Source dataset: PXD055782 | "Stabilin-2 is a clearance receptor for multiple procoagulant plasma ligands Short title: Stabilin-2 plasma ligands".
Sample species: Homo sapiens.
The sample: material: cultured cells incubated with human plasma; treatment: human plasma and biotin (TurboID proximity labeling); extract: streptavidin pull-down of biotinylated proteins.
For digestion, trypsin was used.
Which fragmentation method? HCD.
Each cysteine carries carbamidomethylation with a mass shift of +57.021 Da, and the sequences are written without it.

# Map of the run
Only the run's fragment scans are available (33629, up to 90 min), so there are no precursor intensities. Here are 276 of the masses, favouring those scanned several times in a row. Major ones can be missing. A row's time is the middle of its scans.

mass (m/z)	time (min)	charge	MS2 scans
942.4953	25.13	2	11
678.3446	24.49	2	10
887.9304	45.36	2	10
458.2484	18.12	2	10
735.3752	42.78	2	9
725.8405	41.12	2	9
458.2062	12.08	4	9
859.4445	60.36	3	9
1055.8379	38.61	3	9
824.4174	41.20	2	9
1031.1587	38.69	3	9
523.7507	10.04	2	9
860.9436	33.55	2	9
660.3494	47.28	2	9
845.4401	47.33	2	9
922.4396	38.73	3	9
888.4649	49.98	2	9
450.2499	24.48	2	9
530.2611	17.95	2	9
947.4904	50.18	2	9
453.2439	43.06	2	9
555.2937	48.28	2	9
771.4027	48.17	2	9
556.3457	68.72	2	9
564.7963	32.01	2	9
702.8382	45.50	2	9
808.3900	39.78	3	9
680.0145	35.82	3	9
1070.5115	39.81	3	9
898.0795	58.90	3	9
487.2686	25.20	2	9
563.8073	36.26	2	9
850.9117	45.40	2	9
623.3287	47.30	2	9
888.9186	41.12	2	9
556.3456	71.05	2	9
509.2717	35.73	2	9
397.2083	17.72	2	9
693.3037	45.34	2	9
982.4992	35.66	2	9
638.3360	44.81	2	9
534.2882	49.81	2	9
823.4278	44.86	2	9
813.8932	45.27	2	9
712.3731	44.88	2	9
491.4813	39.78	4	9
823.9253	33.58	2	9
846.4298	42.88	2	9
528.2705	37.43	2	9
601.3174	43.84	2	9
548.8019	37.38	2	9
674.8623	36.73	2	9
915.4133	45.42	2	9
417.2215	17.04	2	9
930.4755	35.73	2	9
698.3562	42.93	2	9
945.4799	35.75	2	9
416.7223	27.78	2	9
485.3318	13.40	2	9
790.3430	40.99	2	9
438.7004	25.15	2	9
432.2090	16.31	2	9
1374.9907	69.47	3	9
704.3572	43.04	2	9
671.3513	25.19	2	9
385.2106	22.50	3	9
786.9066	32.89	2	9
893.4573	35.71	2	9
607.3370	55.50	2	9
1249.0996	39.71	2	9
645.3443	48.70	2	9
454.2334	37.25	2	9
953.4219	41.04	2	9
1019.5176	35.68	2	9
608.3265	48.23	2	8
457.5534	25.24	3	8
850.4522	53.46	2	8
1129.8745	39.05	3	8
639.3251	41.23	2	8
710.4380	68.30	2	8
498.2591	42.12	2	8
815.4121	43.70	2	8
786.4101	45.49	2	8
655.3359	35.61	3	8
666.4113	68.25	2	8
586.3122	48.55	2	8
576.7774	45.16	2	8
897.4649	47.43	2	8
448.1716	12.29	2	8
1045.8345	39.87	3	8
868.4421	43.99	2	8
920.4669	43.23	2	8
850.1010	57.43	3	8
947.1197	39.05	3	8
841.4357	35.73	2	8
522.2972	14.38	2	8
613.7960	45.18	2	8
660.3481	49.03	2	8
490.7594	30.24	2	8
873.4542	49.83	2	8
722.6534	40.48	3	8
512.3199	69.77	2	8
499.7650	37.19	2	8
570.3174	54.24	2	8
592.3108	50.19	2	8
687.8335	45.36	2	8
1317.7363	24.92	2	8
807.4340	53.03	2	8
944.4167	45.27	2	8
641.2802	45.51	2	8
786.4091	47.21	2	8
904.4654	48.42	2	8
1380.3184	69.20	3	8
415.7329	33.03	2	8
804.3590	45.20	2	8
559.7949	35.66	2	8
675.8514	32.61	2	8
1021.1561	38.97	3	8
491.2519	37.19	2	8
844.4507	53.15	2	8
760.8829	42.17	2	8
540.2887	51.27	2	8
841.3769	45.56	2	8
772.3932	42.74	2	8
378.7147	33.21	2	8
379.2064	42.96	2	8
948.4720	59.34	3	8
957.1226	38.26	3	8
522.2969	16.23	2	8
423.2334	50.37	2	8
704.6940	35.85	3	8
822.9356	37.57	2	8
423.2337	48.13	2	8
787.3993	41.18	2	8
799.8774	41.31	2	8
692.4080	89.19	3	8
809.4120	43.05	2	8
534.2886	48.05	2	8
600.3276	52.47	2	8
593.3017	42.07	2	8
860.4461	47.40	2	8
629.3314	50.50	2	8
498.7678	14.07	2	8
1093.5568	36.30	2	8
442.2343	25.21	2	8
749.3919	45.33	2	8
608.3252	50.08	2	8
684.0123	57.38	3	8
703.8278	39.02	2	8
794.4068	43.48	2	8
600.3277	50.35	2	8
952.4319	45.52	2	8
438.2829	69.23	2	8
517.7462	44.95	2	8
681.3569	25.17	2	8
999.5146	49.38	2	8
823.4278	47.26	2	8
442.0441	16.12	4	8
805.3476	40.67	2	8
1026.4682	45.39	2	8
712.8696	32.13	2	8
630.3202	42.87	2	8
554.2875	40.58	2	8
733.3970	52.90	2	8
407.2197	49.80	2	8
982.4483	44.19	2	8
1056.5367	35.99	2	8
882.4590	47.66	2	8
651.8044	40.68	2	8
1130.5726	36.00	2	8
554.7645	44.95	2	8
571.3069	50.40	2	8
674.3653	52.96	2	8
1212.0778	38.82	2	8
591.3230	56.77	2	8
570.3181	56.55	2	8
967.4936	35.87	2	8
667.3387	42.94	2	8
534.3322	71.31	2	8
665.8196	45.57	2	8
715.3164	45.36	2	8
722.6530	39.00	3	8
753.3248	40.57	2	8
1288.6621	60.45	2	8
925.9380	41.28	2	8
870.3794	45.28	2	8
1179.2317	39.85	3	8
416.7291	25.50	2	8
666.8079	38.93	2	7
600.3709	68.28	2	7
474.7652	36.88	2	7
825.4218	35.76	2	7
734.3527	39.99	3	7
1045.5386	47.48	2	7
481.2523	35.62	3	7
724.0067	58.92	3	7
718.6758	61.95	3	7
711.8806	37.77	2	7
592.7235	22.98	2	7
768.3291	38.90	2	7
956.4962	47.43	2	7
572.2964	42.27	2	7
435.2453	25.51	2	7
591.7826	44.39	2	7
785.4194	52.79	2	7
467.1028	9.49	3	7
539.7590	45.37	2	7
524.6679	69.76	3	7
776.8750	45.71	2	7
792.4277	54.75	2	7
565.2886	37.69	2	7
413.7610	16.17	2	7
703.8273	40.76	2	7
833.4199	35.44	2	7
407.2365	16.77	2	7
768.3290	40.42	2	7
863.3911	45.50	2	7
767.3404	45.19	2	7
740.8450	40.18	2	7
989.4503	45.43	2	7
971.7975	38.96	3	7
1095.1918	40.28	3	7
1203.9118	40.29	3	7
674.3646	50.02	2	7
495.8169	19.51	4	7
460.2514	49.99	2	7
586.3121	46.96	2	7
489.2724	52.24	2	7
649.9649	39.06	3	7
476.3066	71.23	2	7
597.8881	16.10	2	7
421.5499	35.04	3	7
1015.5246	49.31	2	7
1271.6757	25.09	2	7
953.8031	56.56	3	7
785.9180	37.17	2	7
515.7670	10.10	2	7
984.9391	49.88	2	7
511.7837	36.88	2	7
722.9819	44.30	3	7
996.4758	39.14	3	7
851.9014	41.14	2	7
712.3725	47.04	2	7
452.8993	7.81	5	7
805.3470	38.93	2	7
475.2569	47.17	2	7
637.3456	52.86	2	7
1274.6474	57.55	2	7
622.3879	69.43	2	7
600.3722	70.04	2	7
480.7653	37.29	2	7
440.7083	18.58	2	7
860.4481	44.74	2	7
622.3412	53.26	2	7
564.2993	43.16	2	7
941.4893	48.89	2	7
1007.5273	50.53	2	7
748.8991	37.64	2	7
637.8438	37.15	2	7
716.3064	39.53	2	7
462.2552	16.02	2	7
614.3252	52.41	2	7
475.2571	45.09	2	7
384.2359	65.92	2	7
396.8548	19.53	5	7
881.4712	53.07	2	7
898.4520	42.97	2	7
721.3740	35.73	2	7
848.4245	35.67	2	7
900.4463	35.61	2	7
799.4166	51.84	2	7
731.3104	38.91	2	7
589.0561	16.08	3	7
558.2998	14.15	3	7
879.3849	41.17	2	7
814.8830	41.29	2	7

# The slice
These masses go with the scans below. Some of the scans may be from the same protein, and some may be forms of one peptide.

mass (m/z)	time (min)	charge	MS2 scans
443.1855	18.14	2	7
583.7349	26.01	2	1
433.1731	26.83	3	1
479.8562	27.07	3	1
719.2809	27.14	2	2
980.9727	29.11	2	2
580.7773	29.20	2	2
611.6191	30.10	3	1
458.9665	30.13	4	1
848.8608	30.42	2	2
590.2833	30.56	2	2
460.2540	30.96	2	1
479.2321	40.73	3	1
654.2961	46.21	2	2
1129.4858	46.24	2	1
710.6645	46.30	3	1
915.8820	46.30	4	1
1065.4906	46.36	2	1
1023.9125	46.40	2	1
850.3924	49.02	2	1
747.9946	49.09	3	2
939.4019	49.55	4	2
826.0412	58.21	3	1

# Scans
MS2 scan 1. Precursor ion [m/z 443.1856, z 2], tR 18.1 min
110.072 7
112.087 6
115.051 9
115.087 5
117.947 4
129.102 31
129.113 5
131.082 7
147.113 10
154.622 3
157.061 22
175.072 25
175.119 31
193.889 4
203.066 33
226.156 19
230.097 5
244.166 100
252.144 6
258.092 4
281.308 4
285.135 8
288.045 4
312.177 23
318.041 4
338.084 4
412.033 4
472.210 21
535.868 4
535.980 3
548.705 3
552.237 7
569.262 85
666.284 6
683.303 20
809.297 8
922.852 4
Ranking: {"SDNPCHR": "99%"}
Source protein: Stabilin-2 (STAB2, Q8WWQ8)
Explained peaks: Imm-H 110.072; Imm-R-NH3 112.087; Imm-R 129.113; a2 175.072; y1 175.119; b2 203.066; int PC-CO 230.097; int PC 258.092; y4²⁺ 285.135; y2 312.177; y3 472.210; y4-NH3 552.237; y4 569.262; y5-NH3 666.284; y5 683.303

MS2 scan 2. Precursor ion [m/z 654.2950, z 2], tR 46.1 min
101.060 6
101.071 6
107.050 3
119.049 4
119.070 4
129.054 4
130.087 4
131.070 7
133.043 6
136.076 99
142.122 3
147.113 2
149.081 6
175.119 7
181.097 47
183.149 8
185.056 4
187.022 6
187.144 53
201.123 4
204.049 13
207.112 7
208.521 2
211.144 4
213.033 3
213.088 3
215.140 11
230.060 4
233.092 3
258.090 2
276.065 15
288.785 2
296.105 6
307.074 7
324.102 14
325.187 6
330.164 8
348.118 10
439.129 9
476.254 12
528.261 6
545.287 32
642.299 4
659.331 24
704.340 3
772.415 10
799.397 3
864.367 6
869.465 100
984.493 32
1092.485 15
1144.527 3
Ranking: {"YCDPINPCLR": "99%"}
Source protein: Stabilin-2 (STAB2, Q8WWQ8)
Explained peaks: Imm-C(cam) 133.043; Imm-Y 136.076; y1 175.119; int PI-CO 183.149; int PI 211.144; int DP 213.088; int PC 258.090; int CD 276.065; a2 296.105; b2 324.102; int PIN 325.187; b3 439.129; y4-NH3 528.261; y4 545.287; y5-NH3 642.299; y5 659.331; y6 772.415; y7 869.465; y8 984.493; y9 1144.527

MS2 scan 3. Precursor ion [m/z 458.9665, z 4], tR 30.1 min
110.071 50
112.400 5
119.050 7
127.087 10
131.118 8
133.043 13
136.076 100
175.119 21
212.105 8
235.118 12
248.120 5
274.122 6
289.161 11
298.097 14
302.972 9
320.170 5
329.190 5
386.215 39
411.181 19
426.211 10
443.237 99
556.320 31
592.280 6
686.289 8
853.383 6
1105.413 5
Ranking: {"ICHPHAHCTYLGPNR": "99%"}
Source protein: Stabilin-2 (STAB2, Q8WWQ8)
Explained peaks: Imm-H 110.071; Imm-C(cam) 133.043; Imm-Y 136.076; y1 175.119; int PN 212.105; int HP 235.118; b2 274.122; y2 289.161; int CH 298.097; y3 386.215; b3 411.181; y4-NH3 426.211; y4 443.237; y5 556.320; b7 853.383

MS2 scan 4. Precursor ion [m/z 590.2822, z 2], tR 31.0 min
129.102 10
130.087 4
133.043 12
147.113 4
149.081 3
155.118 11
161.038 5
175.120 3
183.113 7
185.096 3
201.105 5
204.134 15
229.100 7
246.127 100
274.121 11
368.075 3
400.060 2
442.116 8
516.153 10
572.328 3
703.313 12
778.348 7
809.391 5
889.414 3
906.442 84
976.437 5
Ranking: {"CLPNYRGDGK": "90%"}
Source protein: Stabilin-2 (STAB2, Q8WWQ8)
Explained peaks: y1-H2O 129.102; y1-NH3 130.087; a1 133.043; y1 147.113; y2 204.134; a2 246.127; b2 274.121; int PNYRGD 703.313; y7 809.391; y8-NH3 889.414; y8 906.442; b8 976.437

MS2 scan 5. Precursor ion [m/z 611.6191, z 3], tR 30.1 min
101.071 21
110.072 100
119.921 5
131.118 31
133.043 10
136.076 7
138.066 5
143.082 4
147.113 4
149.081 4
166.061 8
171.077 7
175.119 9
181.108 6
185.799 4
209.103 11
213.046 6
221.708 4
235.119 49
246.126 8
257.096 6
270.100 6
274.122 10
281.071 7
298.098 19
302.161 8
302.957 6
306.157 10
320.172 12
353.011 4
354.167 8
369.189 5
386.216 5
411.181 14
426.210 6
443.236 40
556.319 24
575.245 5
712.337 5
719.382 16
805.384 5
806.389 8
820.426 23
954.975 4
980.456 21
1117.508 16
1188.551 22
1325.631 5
The same neutral mass as scan 3, at another charge and at about the same time. The peaks in common include that scan's b2, b3, y1, y3, y4 and y5.
Ranking: {"ICHPHAHCTYLGPNR": "99%"}
Source protein: Stabilin-2 (STAB2, Q8WWQ8)
Explained peaks: Imm-H 110.072; Imm-C(cam) 133.043; Imm-Y 136.076; y1 175.119; int HA-CO 181.108; int HA 209.103; int HP 235.119; a2 246.126; int CH-CO 270.100; b2 274.122; int CH 298.098; int PHA 306.157; y3-NH3 369.189; y3 386.216; b3 411.181; y4-NH3 426.210; y4 443.236; y5 556.319; y6 719.382; y7 820.426; y8 980.456; y9 1117.508; y10 1188.551; y11 1325.631

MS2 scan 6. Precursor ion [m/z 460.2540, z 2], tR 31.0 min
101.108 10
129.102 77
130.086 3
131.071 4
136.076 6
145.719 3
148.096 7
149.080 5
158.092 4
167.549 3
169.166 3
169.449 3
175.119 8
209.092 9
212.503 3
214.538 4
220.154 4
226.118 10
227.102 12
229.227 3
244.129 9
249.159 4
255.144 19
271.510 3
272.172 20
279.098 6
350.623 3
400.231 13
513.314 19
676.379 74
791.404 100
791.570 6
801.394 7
Ranking: {"KDYLQPR": "99%"}
Source protein: Stabilin-2 (STAB2, Q8WWQ8)
Explained peaks: a1 101.108; Imm-Y 136.076; y1-NH3 158.092; y1 175.119; b2-H2O 226.118; b2-NH3 227.102; b2 244.129; y2-NH3 255.144; y2 272.172; int DY 279.098; y3 400.231; y4 513.314; y5 676.379; y6 791.404

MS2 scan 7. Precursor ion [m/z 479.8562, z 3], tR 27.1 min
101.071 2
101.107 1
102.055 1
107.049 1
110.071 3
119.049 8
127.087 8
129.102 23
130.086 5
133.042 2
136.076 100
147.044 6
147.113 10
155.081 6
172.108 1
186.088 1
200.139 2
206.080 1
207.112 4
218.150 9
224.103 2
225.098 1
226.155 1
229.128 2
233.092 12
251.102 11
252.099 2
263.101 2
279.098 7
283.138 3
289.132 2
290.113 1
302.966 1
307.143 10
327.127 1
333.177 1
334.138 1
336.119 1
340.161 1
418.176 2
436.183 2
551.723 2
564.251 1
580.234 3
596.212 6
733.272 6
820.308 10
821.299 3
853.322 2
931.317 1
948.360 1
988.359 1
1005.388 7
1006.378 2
Ranking: {"YDGPGQSHCECK": "99%"}
Source protein: Stabilin-2 (STAB2, Q8WWQ8)
Explained peaks: Imm-Q 101.071; Imm-K 101.107; Imm-E 102.055; Imm-H 110.071; int GP-CO 127.087; y1-H2O 129.102; y1-NH3 130.086; Imm-C(cam) 133.042; Imm-Y 136.076; y1 147.113; int GP 155.081; int GQ 186.088; int SH 225.098; a2 251.102; b2 279.098; int PGQ 283.138; y2-H2O 289.132; y2-NH3 290.113; y2 307.143; int DGPG 327.127; b3 336.119; int GPGQ 340.161; y3-H2O 418.176; y3 436.183; y9²⁺ 551.723; y10²⁺ 580.234; y4 596.212; y5 733.272; y6 820.308; y7 948.360; y8-NH3 988.359; y8 1005.388

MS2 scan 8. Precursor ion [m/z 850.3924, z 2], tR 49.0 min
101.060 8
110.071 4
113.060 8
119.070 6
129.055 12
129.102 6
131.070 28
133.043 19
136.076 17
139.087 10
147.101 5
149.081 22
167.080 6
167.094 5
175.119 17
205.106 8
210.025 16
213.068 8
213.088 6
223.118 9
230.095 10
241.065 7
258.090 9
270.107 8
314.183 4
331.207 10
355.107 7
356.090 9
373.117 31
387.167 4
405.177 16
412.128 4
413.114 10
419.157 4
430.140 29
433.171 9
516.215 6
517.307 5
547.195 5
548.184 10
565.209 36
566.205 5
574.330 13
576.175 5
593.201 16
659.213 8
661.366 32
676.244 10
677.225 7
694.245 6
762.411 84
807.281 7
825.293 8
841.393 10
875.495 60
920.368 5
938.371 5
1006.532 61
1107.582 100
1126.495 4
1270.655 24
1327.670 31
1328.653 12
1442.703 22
Ranking: {"CPDGYTMITSGSVGVR": "99%"}
Source protein: Stabilin-2 (STAB2, Q8WWQ8)
Explained peaks: a1 133.043; Imm-Y 136.076; y1 175.119; int PD 213.088; a2 230.095; b2 258.090; int PDG 270.107; y3-NH3 314.183; y3 331.207; b3-H2O 355.107; b3 373.117; b4-H2O 412.128; b4 430.140; int PDGY 433.171; y5 517.307; a5 565.209; y6 574.330; b5 593.201; y7 661.366; b6-H2O 676.244; b6 694.245; y8 762.411; b7-H2O 807.281; b7 825.293; p-H2O²⁺ 841.393; y9 875.495; b8-H2O 920.368; b8 938.371; y10 1006.532; y11 1107.582; y12 1270.655; y13 1327.670; y14 1442.703

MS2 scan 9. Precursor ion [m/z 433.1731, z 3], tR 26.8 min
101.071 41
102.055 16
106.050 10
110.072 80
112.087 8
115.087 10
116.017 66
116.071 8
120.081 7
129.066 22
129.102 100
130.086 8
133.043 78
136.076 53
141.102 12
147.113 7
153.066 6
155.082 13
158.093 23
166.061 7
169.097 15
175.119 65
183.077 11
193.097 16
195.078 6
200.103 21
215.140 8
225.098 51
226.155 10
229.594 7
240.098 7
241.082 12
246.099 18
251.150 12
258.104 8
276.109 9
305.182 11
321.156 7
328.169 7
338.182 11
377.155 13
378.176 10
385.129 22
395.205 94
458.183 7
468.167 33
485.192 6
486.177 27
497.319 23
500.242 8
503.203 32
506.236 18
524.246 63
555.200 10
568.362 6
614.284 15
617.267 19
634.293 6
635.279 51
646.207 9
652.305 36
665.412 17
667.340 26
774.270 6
Ranking: {"HSCTCQEGYR": "99%"}
Source protein: Stabilin-2 (STAB2, Q8WWQ8)
Explained peaks: Imm-Q 101.071; Imm-E 102.055; Imm-H 110.072; Imm-R-NH3 112.087; Imm-C(cam) 133.043; Imm-Y 136.076; y1-NH3 158.093; y1 175.119; b2 225.098; y2-NH3 321.156; y2 338.182; y3-NH3 378.176; b3 385.129; y3 395.205; a4 458.183; b4-H2O 468.167; b4 486.177; y4-H2O 506.236; y4 524.246; y5-H2O 634.293; y5-NH3 635.279; b5 646.207; y5 652.305; b6 774.270

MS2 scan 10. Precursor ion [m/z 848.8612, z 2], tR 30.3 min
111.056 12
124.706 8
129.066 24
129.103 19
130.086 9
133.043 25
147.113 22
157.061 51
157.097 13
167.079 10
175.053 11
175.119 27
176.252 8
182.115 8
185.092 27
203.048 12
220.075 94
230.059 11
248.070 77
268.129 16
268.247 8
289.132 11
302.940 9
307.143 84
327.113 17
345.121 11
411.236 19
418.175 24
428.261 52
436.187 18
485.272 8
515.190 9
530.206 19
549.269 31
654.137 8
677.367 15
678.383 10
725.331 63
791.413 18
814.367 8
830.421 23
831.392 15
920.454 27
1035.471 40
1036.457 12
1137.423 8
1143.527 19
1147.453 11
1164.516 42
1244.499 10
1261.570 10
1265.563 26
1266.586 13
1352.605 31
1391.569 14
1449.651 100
Ranking: {"CSPSTEDENKLECK": "99%"}
Source protein: Stabilin-2 (STAB2, Q8WWQ8)
Explained peaks: y1-H2O 129.103; y1-NH3 130.086; a1 133.043; y1 147.113; int SP-CO 157.097; int SP 185.092; a2 220.075; b2-H2O 230.059; b2 248.070; y2-H2O 289.132; y2 307.143; b3-H2O 327.113; b3 345.121; y3-H2O 418.175; y3 436.187; int ENKL 485.272; b5-H2O 515.190; int PSTED 530.206; y4 549.269; y5 677.367; y12²⁺ 725.331; y6 791.413; y7 920.454; y8 1035.471; y9 1164.516; b11-NH3 1244.499; y10 1265.563; y11 1352.605; y12 1449.651

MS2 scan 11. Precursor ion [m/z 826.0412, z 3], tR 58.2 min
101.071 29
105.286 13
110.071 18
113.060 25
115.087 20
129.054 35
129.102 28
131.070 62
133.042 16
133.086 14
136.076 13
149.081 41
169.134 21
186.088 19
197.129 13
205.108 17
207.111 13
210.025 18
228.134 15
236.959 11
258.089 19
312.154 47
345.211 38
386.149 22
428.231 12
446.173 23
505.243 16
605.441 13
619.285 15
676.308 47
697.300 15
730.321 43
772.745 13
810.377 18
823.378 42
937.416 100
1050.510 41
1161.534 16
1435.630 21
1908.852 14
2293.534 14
Ranking: {"GDGQVCLPVDPCQINFGNCPTK": "90%"}
Source protein: Stabilin-2 (STAB2, Q8WWQ8)
Explained peaks: Imm-Q 101.071; y1-H2O 129.102; Imm-C(cam) 133.042; int PVD 312.154; y3 345.211; int PCQ 386.149; y4 505.243; y5 619.285; y6 676.308; int PVDPCQ 697.300; b7 730.321; y7 823.378; y8 937.416; y9 1050.510; y10-NH3 1161.534; y12 1435.630

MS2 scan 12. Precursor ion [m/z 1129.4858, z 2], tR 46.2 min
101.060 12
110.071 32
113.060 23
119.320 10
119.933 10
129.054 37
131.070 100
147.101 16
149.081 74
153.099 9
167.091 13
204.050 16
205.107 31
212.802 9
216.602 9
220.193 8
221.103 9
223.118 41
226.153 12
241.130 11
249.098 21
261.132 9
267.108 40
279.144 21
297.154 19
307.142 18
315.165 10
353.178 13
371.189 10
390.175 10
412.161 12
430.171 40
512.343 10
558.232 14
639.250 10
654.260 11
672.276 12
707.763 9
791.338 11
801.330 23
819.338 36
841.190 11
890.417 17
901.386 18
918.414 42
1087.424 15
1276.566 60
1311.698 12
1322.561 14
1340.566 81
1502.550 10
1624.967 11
Ranking: {"EHYQNFVPGVGCSM(ox)TDICK": "90%"}
Source protein: Stabilin-2 (STAB2, Q8WWQ8)
Explained peaks: Imm-H 110.071; b2-H2O 249.098; b2 267.108; y2 307.142; int QNF 390.175; b3-H2O 412.161; b3 430.171; b4 558.232; b5-H2O 654.260; b5 672.276; b6-H2O 801.330; b6 819.338; a7 890.417; b7-NH3 901.386; b7 918.414; y9 1087.424; y12-CH4SO 1276.566; y12-H2O 1322.561; y12 1340.566

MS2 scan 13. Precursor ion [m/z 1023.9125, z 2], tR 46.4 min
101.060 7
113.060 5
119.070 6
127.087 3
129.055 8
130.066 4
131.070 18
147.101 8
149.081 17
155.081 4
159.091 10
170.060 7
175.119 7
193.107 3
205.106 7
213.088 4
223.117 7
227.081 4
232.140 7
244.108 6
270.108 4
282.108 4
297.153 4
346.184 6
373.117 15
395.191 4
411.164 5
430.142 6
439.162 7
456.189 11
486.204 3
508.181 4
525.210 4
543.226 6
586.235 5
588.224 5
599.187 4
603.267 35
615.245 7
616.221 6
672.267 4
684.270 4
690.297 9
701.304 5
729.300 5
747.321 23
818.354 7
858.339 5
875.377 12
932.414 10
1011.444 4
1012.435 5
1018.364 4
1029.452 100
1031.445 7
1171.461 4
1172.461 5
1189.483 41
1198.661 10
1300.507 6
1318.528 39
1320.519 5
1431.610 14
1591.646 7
Ranking: {"WGPDCIECPGGAGSPCNGR": "99%"}
Source protein: Stabilin-2 (STAB2, Q8WWQ8)
Explained peaks: int GP-CO 127.087; int GP 155.081; Imm-W 159.091; y1 175.119; int PD 213.088; y2 232.140; b2 244.108; int GPD 270.108; y3 346.184; int PDC 373.117; int GPDC 430.142; b4 456.189; int PDCI 486.204; y5-NH3 586.235; a5 588.224; y5 603.267; int PDCIE 615.245; b5 616.221; y6 690.297; a6 701.304; b6 729.300; y7 747.321; y8 818.354; b7 858.339; y9 875.377; y11-H2O 1011.444; y11-NH3 1012.435; b8 1018.364; y11 1029.452; y12-H2O 1171.461; b10 1172.461; y12 1189.483; b12 1300.507; y13 1318.528; y14 1431.610; y15 1591.646

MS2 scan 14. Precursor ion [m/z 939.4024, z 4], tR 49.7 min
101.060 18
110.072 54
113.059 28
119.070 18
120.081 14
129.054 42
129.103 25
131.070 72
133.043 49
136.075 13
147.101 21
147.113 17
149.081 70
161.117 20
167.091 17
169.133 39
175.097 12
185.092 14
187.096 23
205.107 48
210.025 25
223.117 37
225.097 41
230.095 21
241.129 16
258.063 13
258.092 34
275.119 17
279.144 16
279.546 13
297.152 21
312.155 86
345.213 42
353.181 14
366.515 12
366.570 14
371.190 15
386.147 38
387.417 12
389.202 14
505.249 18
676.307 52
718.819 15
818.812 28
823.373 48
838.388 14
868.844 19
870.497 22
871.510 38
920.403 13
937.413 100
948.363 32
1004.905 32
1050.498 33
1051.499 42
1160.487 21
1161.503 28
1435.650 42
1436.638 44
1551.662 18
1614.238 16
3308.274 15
Relative to scan 11, the neutral mass is about 1278.48 Da heavier. The peaks in common include that scan's y3, y4, y6, y7, y8, y9 and y12.
Ranking: {"HSCTCQEGYRGDGQVCLPVDPCQINFGNCPTK": "90%"}
Source protein: Stabilin-2 (STAB2, Q8WWQ8)
Explained peaks: Imm-H 110.072; Imm-F 120.081; y1-H2O 129.103; Imm-C(cam) 133.043; Imm-Y 136.075; y1 147.113; b2 225.097; int PVD 312.155; y3 345.213; int PCQ 386.147; y4 505.249; y6 676.307; b14²⁺ 818.812; y7 823.373; y8-NH3 920.403; y8 937.413; b16²⁺ 948.363; b17²⁺ 1004.905; y9 1050.498; y9 13C 1051.499; b20²⁺ 1160.487; y12 1435.650

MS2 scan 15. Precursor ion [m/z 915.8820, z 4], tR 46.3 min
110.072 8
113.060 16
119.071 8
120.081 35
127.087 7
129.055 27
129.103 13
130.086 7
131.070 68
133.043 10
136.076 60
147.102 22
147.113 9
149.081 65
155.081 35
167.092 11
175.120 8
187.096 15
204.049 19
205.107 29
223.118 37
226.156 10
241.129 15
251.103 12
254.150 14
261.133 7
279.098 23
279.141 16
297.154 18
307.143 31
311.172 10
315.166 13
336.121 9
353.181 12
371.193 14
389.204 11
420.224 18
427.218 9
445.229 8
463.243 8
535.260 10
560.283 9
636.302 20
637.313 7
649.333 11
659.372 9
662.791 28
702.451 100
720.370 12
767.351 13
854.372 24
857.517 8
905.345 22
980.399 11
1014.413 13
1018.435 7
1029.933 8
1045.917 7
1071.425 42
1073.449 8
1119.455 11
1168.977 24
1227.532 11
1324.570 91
Compared with scan 7, this peptide measures about 2222.95 Da heavier. Recurring here: that scan's b2, b3, y1 and y2.
Ranking: {"YDGPGQSHCECKEHYQNFVPGVGCSMTDICK": "99%"}
Source protein: Stabilin-2 (STAB2, Q8WWQ8)
Explained peaks: Imm-H 110.072; Imm-F 120.081; y1-H2O 129.103; y1-NH3 130.086; Imm-C(cam) 133.043; Imm-Y 136.076; y1 147.113; a2 251.103; int VPG 254.150; b2 279.098; y2 307.143; int PGVG 311.172; b3 336.121; y3 420.224; y4 535.260; y5 636.302; y12²⁺ 662.791; y6 767.351; y7 854.372; y8 1014.413; b17²⁺ 1045.917; y9 1071.425; b18²⁺ 1119.455; b19²⁺ 1168.977; y11 1227.532; y12 1324.570

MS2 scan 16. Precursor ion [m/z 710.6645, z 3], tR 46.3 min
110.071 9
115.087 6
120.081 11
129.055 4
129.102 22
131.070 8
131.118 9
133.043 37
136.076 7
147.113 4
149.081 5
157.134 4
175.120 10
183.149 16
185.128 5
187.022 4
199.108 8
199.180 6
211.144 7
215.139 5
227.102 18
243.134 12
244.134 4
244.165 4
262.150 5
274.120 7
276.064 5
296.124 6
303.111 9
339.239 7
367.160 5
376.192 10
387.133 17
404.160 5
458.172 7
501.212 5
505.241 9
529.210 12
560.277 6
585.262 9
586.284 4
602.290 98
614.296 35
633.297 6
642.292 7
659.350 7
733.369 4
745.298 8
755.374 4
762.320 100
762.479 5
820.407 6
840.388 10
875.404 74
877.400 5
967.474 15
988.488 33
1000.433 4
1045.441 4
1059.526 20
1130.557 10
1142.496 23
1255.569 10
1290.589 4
Ranking: {"CDKPIPECAALLCPENSR": "99%"}
Source protein: Stabilin-2 (STAB2, Q8WWQ8)
Explained peaks: a1 133.043; int AL-CO 157.134; y1 175.120; int PI-CO 183.149; int AL 185.128; int PE-CO 199.108; int PI 211.144; int PE 227.102; y2 262.150; int LC 274.120; b2 276.064; int CAA 303.111; int KPI 339.239; y3 376.192; b3-NH3 387.133; b3 404.160; int PECA 458.172; b4 501.212; y4 505.241; int PECAA 529.210; y5-NH3 585.262; y5 602.290; b5 614.296; int PECAAL 642.292; y6-NH3 745.298; y6 762.320; b7 840.388; y7 875.404; y8 988.488; b8 1000.433; y9 1059.526; y10 1130.557; b10 1142.496; b11 1255.569; y11 1290.589

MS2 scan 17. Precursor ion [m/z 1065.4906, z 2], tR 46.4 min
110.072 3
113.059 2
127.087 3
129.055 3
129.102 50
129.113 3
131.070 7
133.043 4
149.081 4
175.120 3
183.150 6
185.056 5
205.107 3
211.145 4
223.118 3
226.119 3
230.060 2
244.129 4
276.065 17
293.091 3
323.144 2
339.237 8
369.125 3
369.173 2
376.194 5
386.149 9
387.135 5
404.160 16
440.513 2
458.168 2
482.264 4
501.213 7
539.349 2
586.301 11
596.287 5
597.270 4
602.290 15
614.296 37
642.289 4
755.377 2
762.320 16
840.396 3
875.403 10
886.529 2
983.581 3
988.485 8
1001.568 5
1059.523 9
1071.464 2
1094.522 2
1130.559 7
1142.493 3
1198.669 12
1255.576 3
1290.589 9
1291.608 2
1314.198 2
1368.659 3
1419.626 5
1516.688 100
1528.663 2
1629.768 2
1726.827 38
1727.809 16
The same neutral mass as scan 16, at another charge and at about the same time. The peaks in common include scan 16's y3, y5, y6, y7, y8, y9, y10 and y11.
Ranking: {"CDKPIPECAALLCPENSR": "99%"}
Source protein: Stabilin-2 (STAB2, Q8WWQ8)
Explained peaks: Imm-R 129.113; a1 133.043; y1 175.120; int PI-CO 183.150; int PI 211.145; int DK 244.129; b2 276.065; int KPI 339.237; y3 376.194; b3-H2O 386.149; b3-NH3 387.135; b3 404.160; int PECA 458.168; b4 501.213; a5 586.301; b5-H2O 596.287; b5-NH3 597.270; y5 602.290; b5 614.296; int PECAAL 642.289; y6 762.320; b7 840.396; y7 875.403; y8 988.485; y9 1059.523; b9 1071.464; y10 1130.559; b10 1142.493; b11 1255.576; y11 1290.589; b12 1368.659; y12 1419.626; y13 1516.688; y14 1629.768; y15 1726.827

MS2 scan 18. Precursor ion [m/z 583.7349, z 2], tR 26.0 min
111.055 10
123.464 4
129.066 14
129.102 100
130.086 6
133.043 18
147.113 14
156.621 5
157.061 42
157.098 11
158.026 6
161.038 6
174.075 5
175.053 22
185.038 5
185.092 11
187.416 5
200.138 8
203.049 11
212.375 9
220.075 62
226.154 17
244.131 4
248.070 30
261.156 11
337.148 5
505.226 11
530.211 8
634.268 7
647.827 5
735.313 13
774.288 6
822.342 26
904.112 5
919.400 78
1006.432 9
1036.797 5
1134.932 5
Relative to scan 10, this peptide measures about 530.25 Da lighter. The peaks in common include that scan's b2 and y1. Shifted by that mass: scan 10's y6 to 261.156 (y2 here), y8 to 505.226 (y4 here), y9 to 634.268 (y5 here), y10 to 735.313 (y6 here), y11 to 822.342 (y7 here).
Ranking: {"CSPSTEDENK": "99%"}
Source protein: Stabilin-2 (STAB2, Q8WWQ8)
Explained peaks: y1-H2O 129.102; y1-NH3 130.086; a1 133.043; y1 147.113; int SP-CO 157.098; int SP 185.092; a2 220.075; y2-NH3 244.131; b2 248.070; y2 261.156; y4 505.226; int PSTED 530.211; y5 634.268; y6 735.313; y7 822.342; y8 919.400; y9 1006.432

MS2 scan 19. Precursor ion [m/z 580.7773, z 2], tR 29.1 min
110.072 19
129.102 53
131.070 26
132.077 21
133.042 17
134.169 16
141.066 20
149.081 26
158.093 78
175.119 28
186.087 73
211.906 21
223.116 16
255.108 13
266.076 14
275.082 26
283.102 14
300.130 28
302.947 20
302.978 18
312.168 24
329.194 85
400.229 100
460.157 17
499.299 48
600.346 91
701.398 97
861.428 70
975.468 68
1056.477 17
Ranking: {"NANCTTVAPGR": "99%"}
Source protein: Stabilin-2 (STAB2, Q8WWQ8)
Explained peaks: Imm-C(cam) 133.042; a2 158.093; y1 175.119; b2 186.087; int NC 275.082; b3-NH3 283.102; b3 300.130; y3-NH3 312.168; y3 329.194; y4 400.229; b4 460.157; y5 499.299; y6 600.346; y7 701.398; y8 861.428; y9 975.468

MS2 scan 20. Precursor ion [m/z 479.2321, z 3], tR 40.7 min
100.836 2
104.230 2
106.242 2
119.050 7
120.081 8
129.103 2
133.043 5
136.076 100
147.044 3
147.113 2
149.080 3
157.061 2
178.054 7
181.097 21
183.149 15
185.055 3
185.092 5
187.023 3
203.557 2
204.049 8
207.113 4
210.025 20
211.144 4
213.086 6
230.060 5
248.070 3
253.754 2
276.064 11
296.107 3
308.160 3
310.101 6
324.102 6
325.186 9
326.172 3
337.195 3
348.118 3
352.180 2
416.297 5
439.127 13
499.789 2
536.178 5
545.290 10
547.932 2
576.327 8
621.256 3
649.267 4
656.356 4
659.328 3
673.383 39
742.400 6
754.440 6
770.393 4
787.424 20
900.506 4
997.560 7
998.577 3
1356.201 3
Relative to scan 2, the neutral mass is about 128.10 Da heavier. Recurring here: scan 2's b2 and b3. Moved by the same mass: scan 2's y4 to 673.383 (y5 here), y5 to 787.424 (y6 here), y6 to 900.506 (y7 here), y7 to 997.560 (y8 here).
Ranking: {"YCDPINPCLRK": "99%"}
Source protein: Stabilin-2 (STAB2, Q8WWQ8)
Explained peaks: y1-H2O 129.103; Imm-C(cam) 133.043; Imm-Y 136.076; y1 147.113; int PI-CO 183.149; int DP-CO 185.092; int PI 211.144; int DP 213.086; int CD-CO 248.070; int CD 276.064; a2 296.107; b2 324.102; int PIN 325.186; int DPI 326.172; y5²⁺ 337.195; y3 416.297; b3 439.127; b4 536.178; y4 576.327; b5 649.267; y5-NH3 656.356; y5 673.383; y6-NH3 770.393; y6 787.424; y7 900.506; y8 997.560

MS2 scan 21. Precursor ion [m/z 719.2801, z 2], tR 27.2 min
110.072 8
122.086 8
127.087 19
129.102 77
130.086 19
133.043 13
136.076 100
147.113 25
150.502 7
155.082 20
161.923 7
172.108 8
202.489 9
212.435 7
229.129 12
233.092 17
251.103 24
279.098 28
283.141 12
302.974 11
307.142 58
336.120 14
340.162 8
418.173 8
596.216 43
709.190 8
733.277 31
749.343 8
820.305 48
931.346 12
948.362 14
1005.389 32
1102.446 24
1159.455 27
Same neutral mass as scan 7, at another charge and at about the same time. The peaks in common include that scan's b3, y1, y2, y4, y5, y6, y7 and y8.
Ranking: {"YDGPGQSHCECK": "99%"}
Source protein: Stabilin-2 (STAB2, Q8WWQ8)
Explained peaks: Imm-H 110.072; int GP-CO 127.087; y1-H2O 129.102; y1-NH3 130.086; Imm-C(cam) 133.043; Imm-Y 136.076; y1 147.113; int GP 155.082; a2 251.103; b2 279.098; int PGQ 283.141; y2 307.142; b3 336.120; int GPGQ 340.162; y3-H2O 418.173; y4 596.216; y5 733.277; y6 820.305; y7-NH3 931.346; y7 948.362; y8 1005.389; y9 1102.446; y10 1159.455

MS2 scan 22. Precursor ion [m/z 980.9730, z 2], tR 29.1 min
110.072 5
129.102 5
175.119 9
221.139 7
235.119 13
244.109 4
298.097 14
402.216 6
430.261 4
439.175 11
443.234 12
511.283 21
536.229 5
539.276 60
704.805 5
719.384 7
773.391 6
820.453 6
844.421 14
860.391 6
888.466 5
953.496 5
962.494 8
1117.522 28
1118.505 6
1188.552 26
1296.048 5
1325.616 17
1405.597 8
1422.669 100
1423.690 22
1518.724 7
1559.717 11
Relative to scan 3, the neutral mass is about 128.09 Da heavier. The peaks in common include that scan's y1 and y4. Shifted by that mass: scan 3's b2 to 402.216 (b3 here), b3 to 539.276 (b4 here).
Ranking: {"KICHPHAHCTYLGPNR": "99%"}
Source protein: Stabilin-2 (STAB2, Q8WWQ8)
Explained peaks: Imm-H 110.072; y1 175.119; int HP 235.119; int CH 298.097; b3 402.216; y4 443.234; a4 511.283; b4 539.276; y6 719.384; b6 773.391; b7 844.421; y14²⁺ 860.391; y9 1117.522; y10 1188.552; y11 1325.616; y12 1422.669; b12 1518.724; y13 1559.717

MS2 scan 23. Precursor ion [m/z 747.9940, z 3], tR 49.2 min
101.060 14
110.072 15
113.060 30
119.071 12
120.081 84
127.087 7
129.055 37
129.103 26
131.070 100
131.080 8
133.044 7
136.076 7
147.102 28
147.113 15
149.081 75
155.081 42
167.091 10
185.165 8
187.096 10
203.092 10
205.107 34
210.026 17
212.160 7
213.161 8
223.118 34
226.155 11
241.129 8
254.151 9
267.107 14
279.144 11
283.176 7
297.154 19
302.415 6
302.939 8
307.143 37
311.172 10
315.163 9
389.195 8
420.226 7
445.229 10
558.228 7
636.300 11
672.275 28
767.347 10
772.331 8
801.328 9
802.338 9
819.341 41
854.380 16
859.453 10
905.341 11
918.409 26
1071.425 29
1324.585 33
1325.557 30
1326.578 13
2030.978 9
Against scan 12, the neutral mass is about 16.00 Da lighter. Shared peaks include that scan's b2, b4, b5, b6, b7 and y2. Shifted by that mass: that scan's y9 to 1071.425, y12 to 1324.585.
Ranking: {"EHYQNFVPGVGCSMTDICK": "99%"}
Source protein: Stabilin-2 (STAB2, Q8WWQ8)
Explained peaks: Imm-H 110.072; Imm-F 120.081; y1-H2O 129.103; Imm-C(cam) 133.044; Imm-Y 136.076; y1 147.113; int VPG 254.151; b2 267.107; y2 307.143; int PGVG 311.172; y3 420.226; b4 558.228; y5 636.300; b5 672.275; y6 767.347; b6-H2O 801.328; b6 819.341; y7 854.380; b7 918.409; y9 1071.425; y12 1324.585

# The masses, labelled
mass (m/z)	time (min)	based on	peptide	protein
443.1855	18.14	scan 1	SDNPCHR	STAB2
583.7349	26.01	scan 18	CSPSTEDENK	STAB2
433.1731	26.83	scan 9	HSCTCQEGYR	STAB2
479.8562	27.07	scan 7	YDGPGQSHCECK	STAB2
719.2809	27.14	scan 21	YDGPGQSHCECK	STAB2
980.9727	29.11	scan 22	KICHPHAHCTYLGPNR	STAB2
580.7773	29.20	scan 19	NANCTTVAPGR	STAB2
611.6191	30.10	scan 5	ICHPHAHCTYLGPNR	STAB2
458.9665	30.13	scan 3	ICHPHAHCTYLGPNR	STAB2
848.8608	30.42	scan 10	CSPSTEDENKLECK	STAB2
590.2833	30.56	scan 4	CLPNYRGDGK	STAB2
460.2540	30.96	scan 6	KDYLQPR	STAB2
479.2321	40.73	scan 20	YCDPINPCLRK	STAB2
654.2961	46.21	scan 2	YCDPINPCLR	STAB2
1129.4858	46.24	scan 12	EHYQNFVPGVGCSM(ox)TDICK	STAB2
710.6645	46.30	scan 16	CDKPIPECAALLCPENSR	STAB2
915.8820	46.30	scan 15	YDGPGQSHCECKEHYQNFVPGVGCSMTDICK	STAB2
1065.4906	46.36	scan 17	CDKPIPECAALLCPENSR	STAB2
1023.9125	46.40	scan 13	WGPDCIECPGGAGSPCNGR	STAB2
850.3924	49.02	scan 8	CPDGYTMITSGSVGVR	STAB2
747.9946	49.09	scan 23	EHYQNFVPGVGCSMTDICK	STAB2
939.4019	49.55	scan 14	HSCTCQEGYRGDGQVCLPVDPCQINFGNCPTK	STAB2
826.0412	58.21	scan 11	GDGQVCLPVDPCQINFGNCPTK	STAB2

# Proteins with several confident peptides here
- Scans 1, 2, 3, 4, 5, 6, 7, 8, 9, 10, 11, 12, 13, 14, 15, 16, 17, 18, 19, 20, 21, 22 and 23: 19 peptides of Stabilin-2 (STAB2, Q8WWQ8). These scans cover residues 54-69, 93-99, 105-123, 192-291 and 297-345 of its 2551 residues.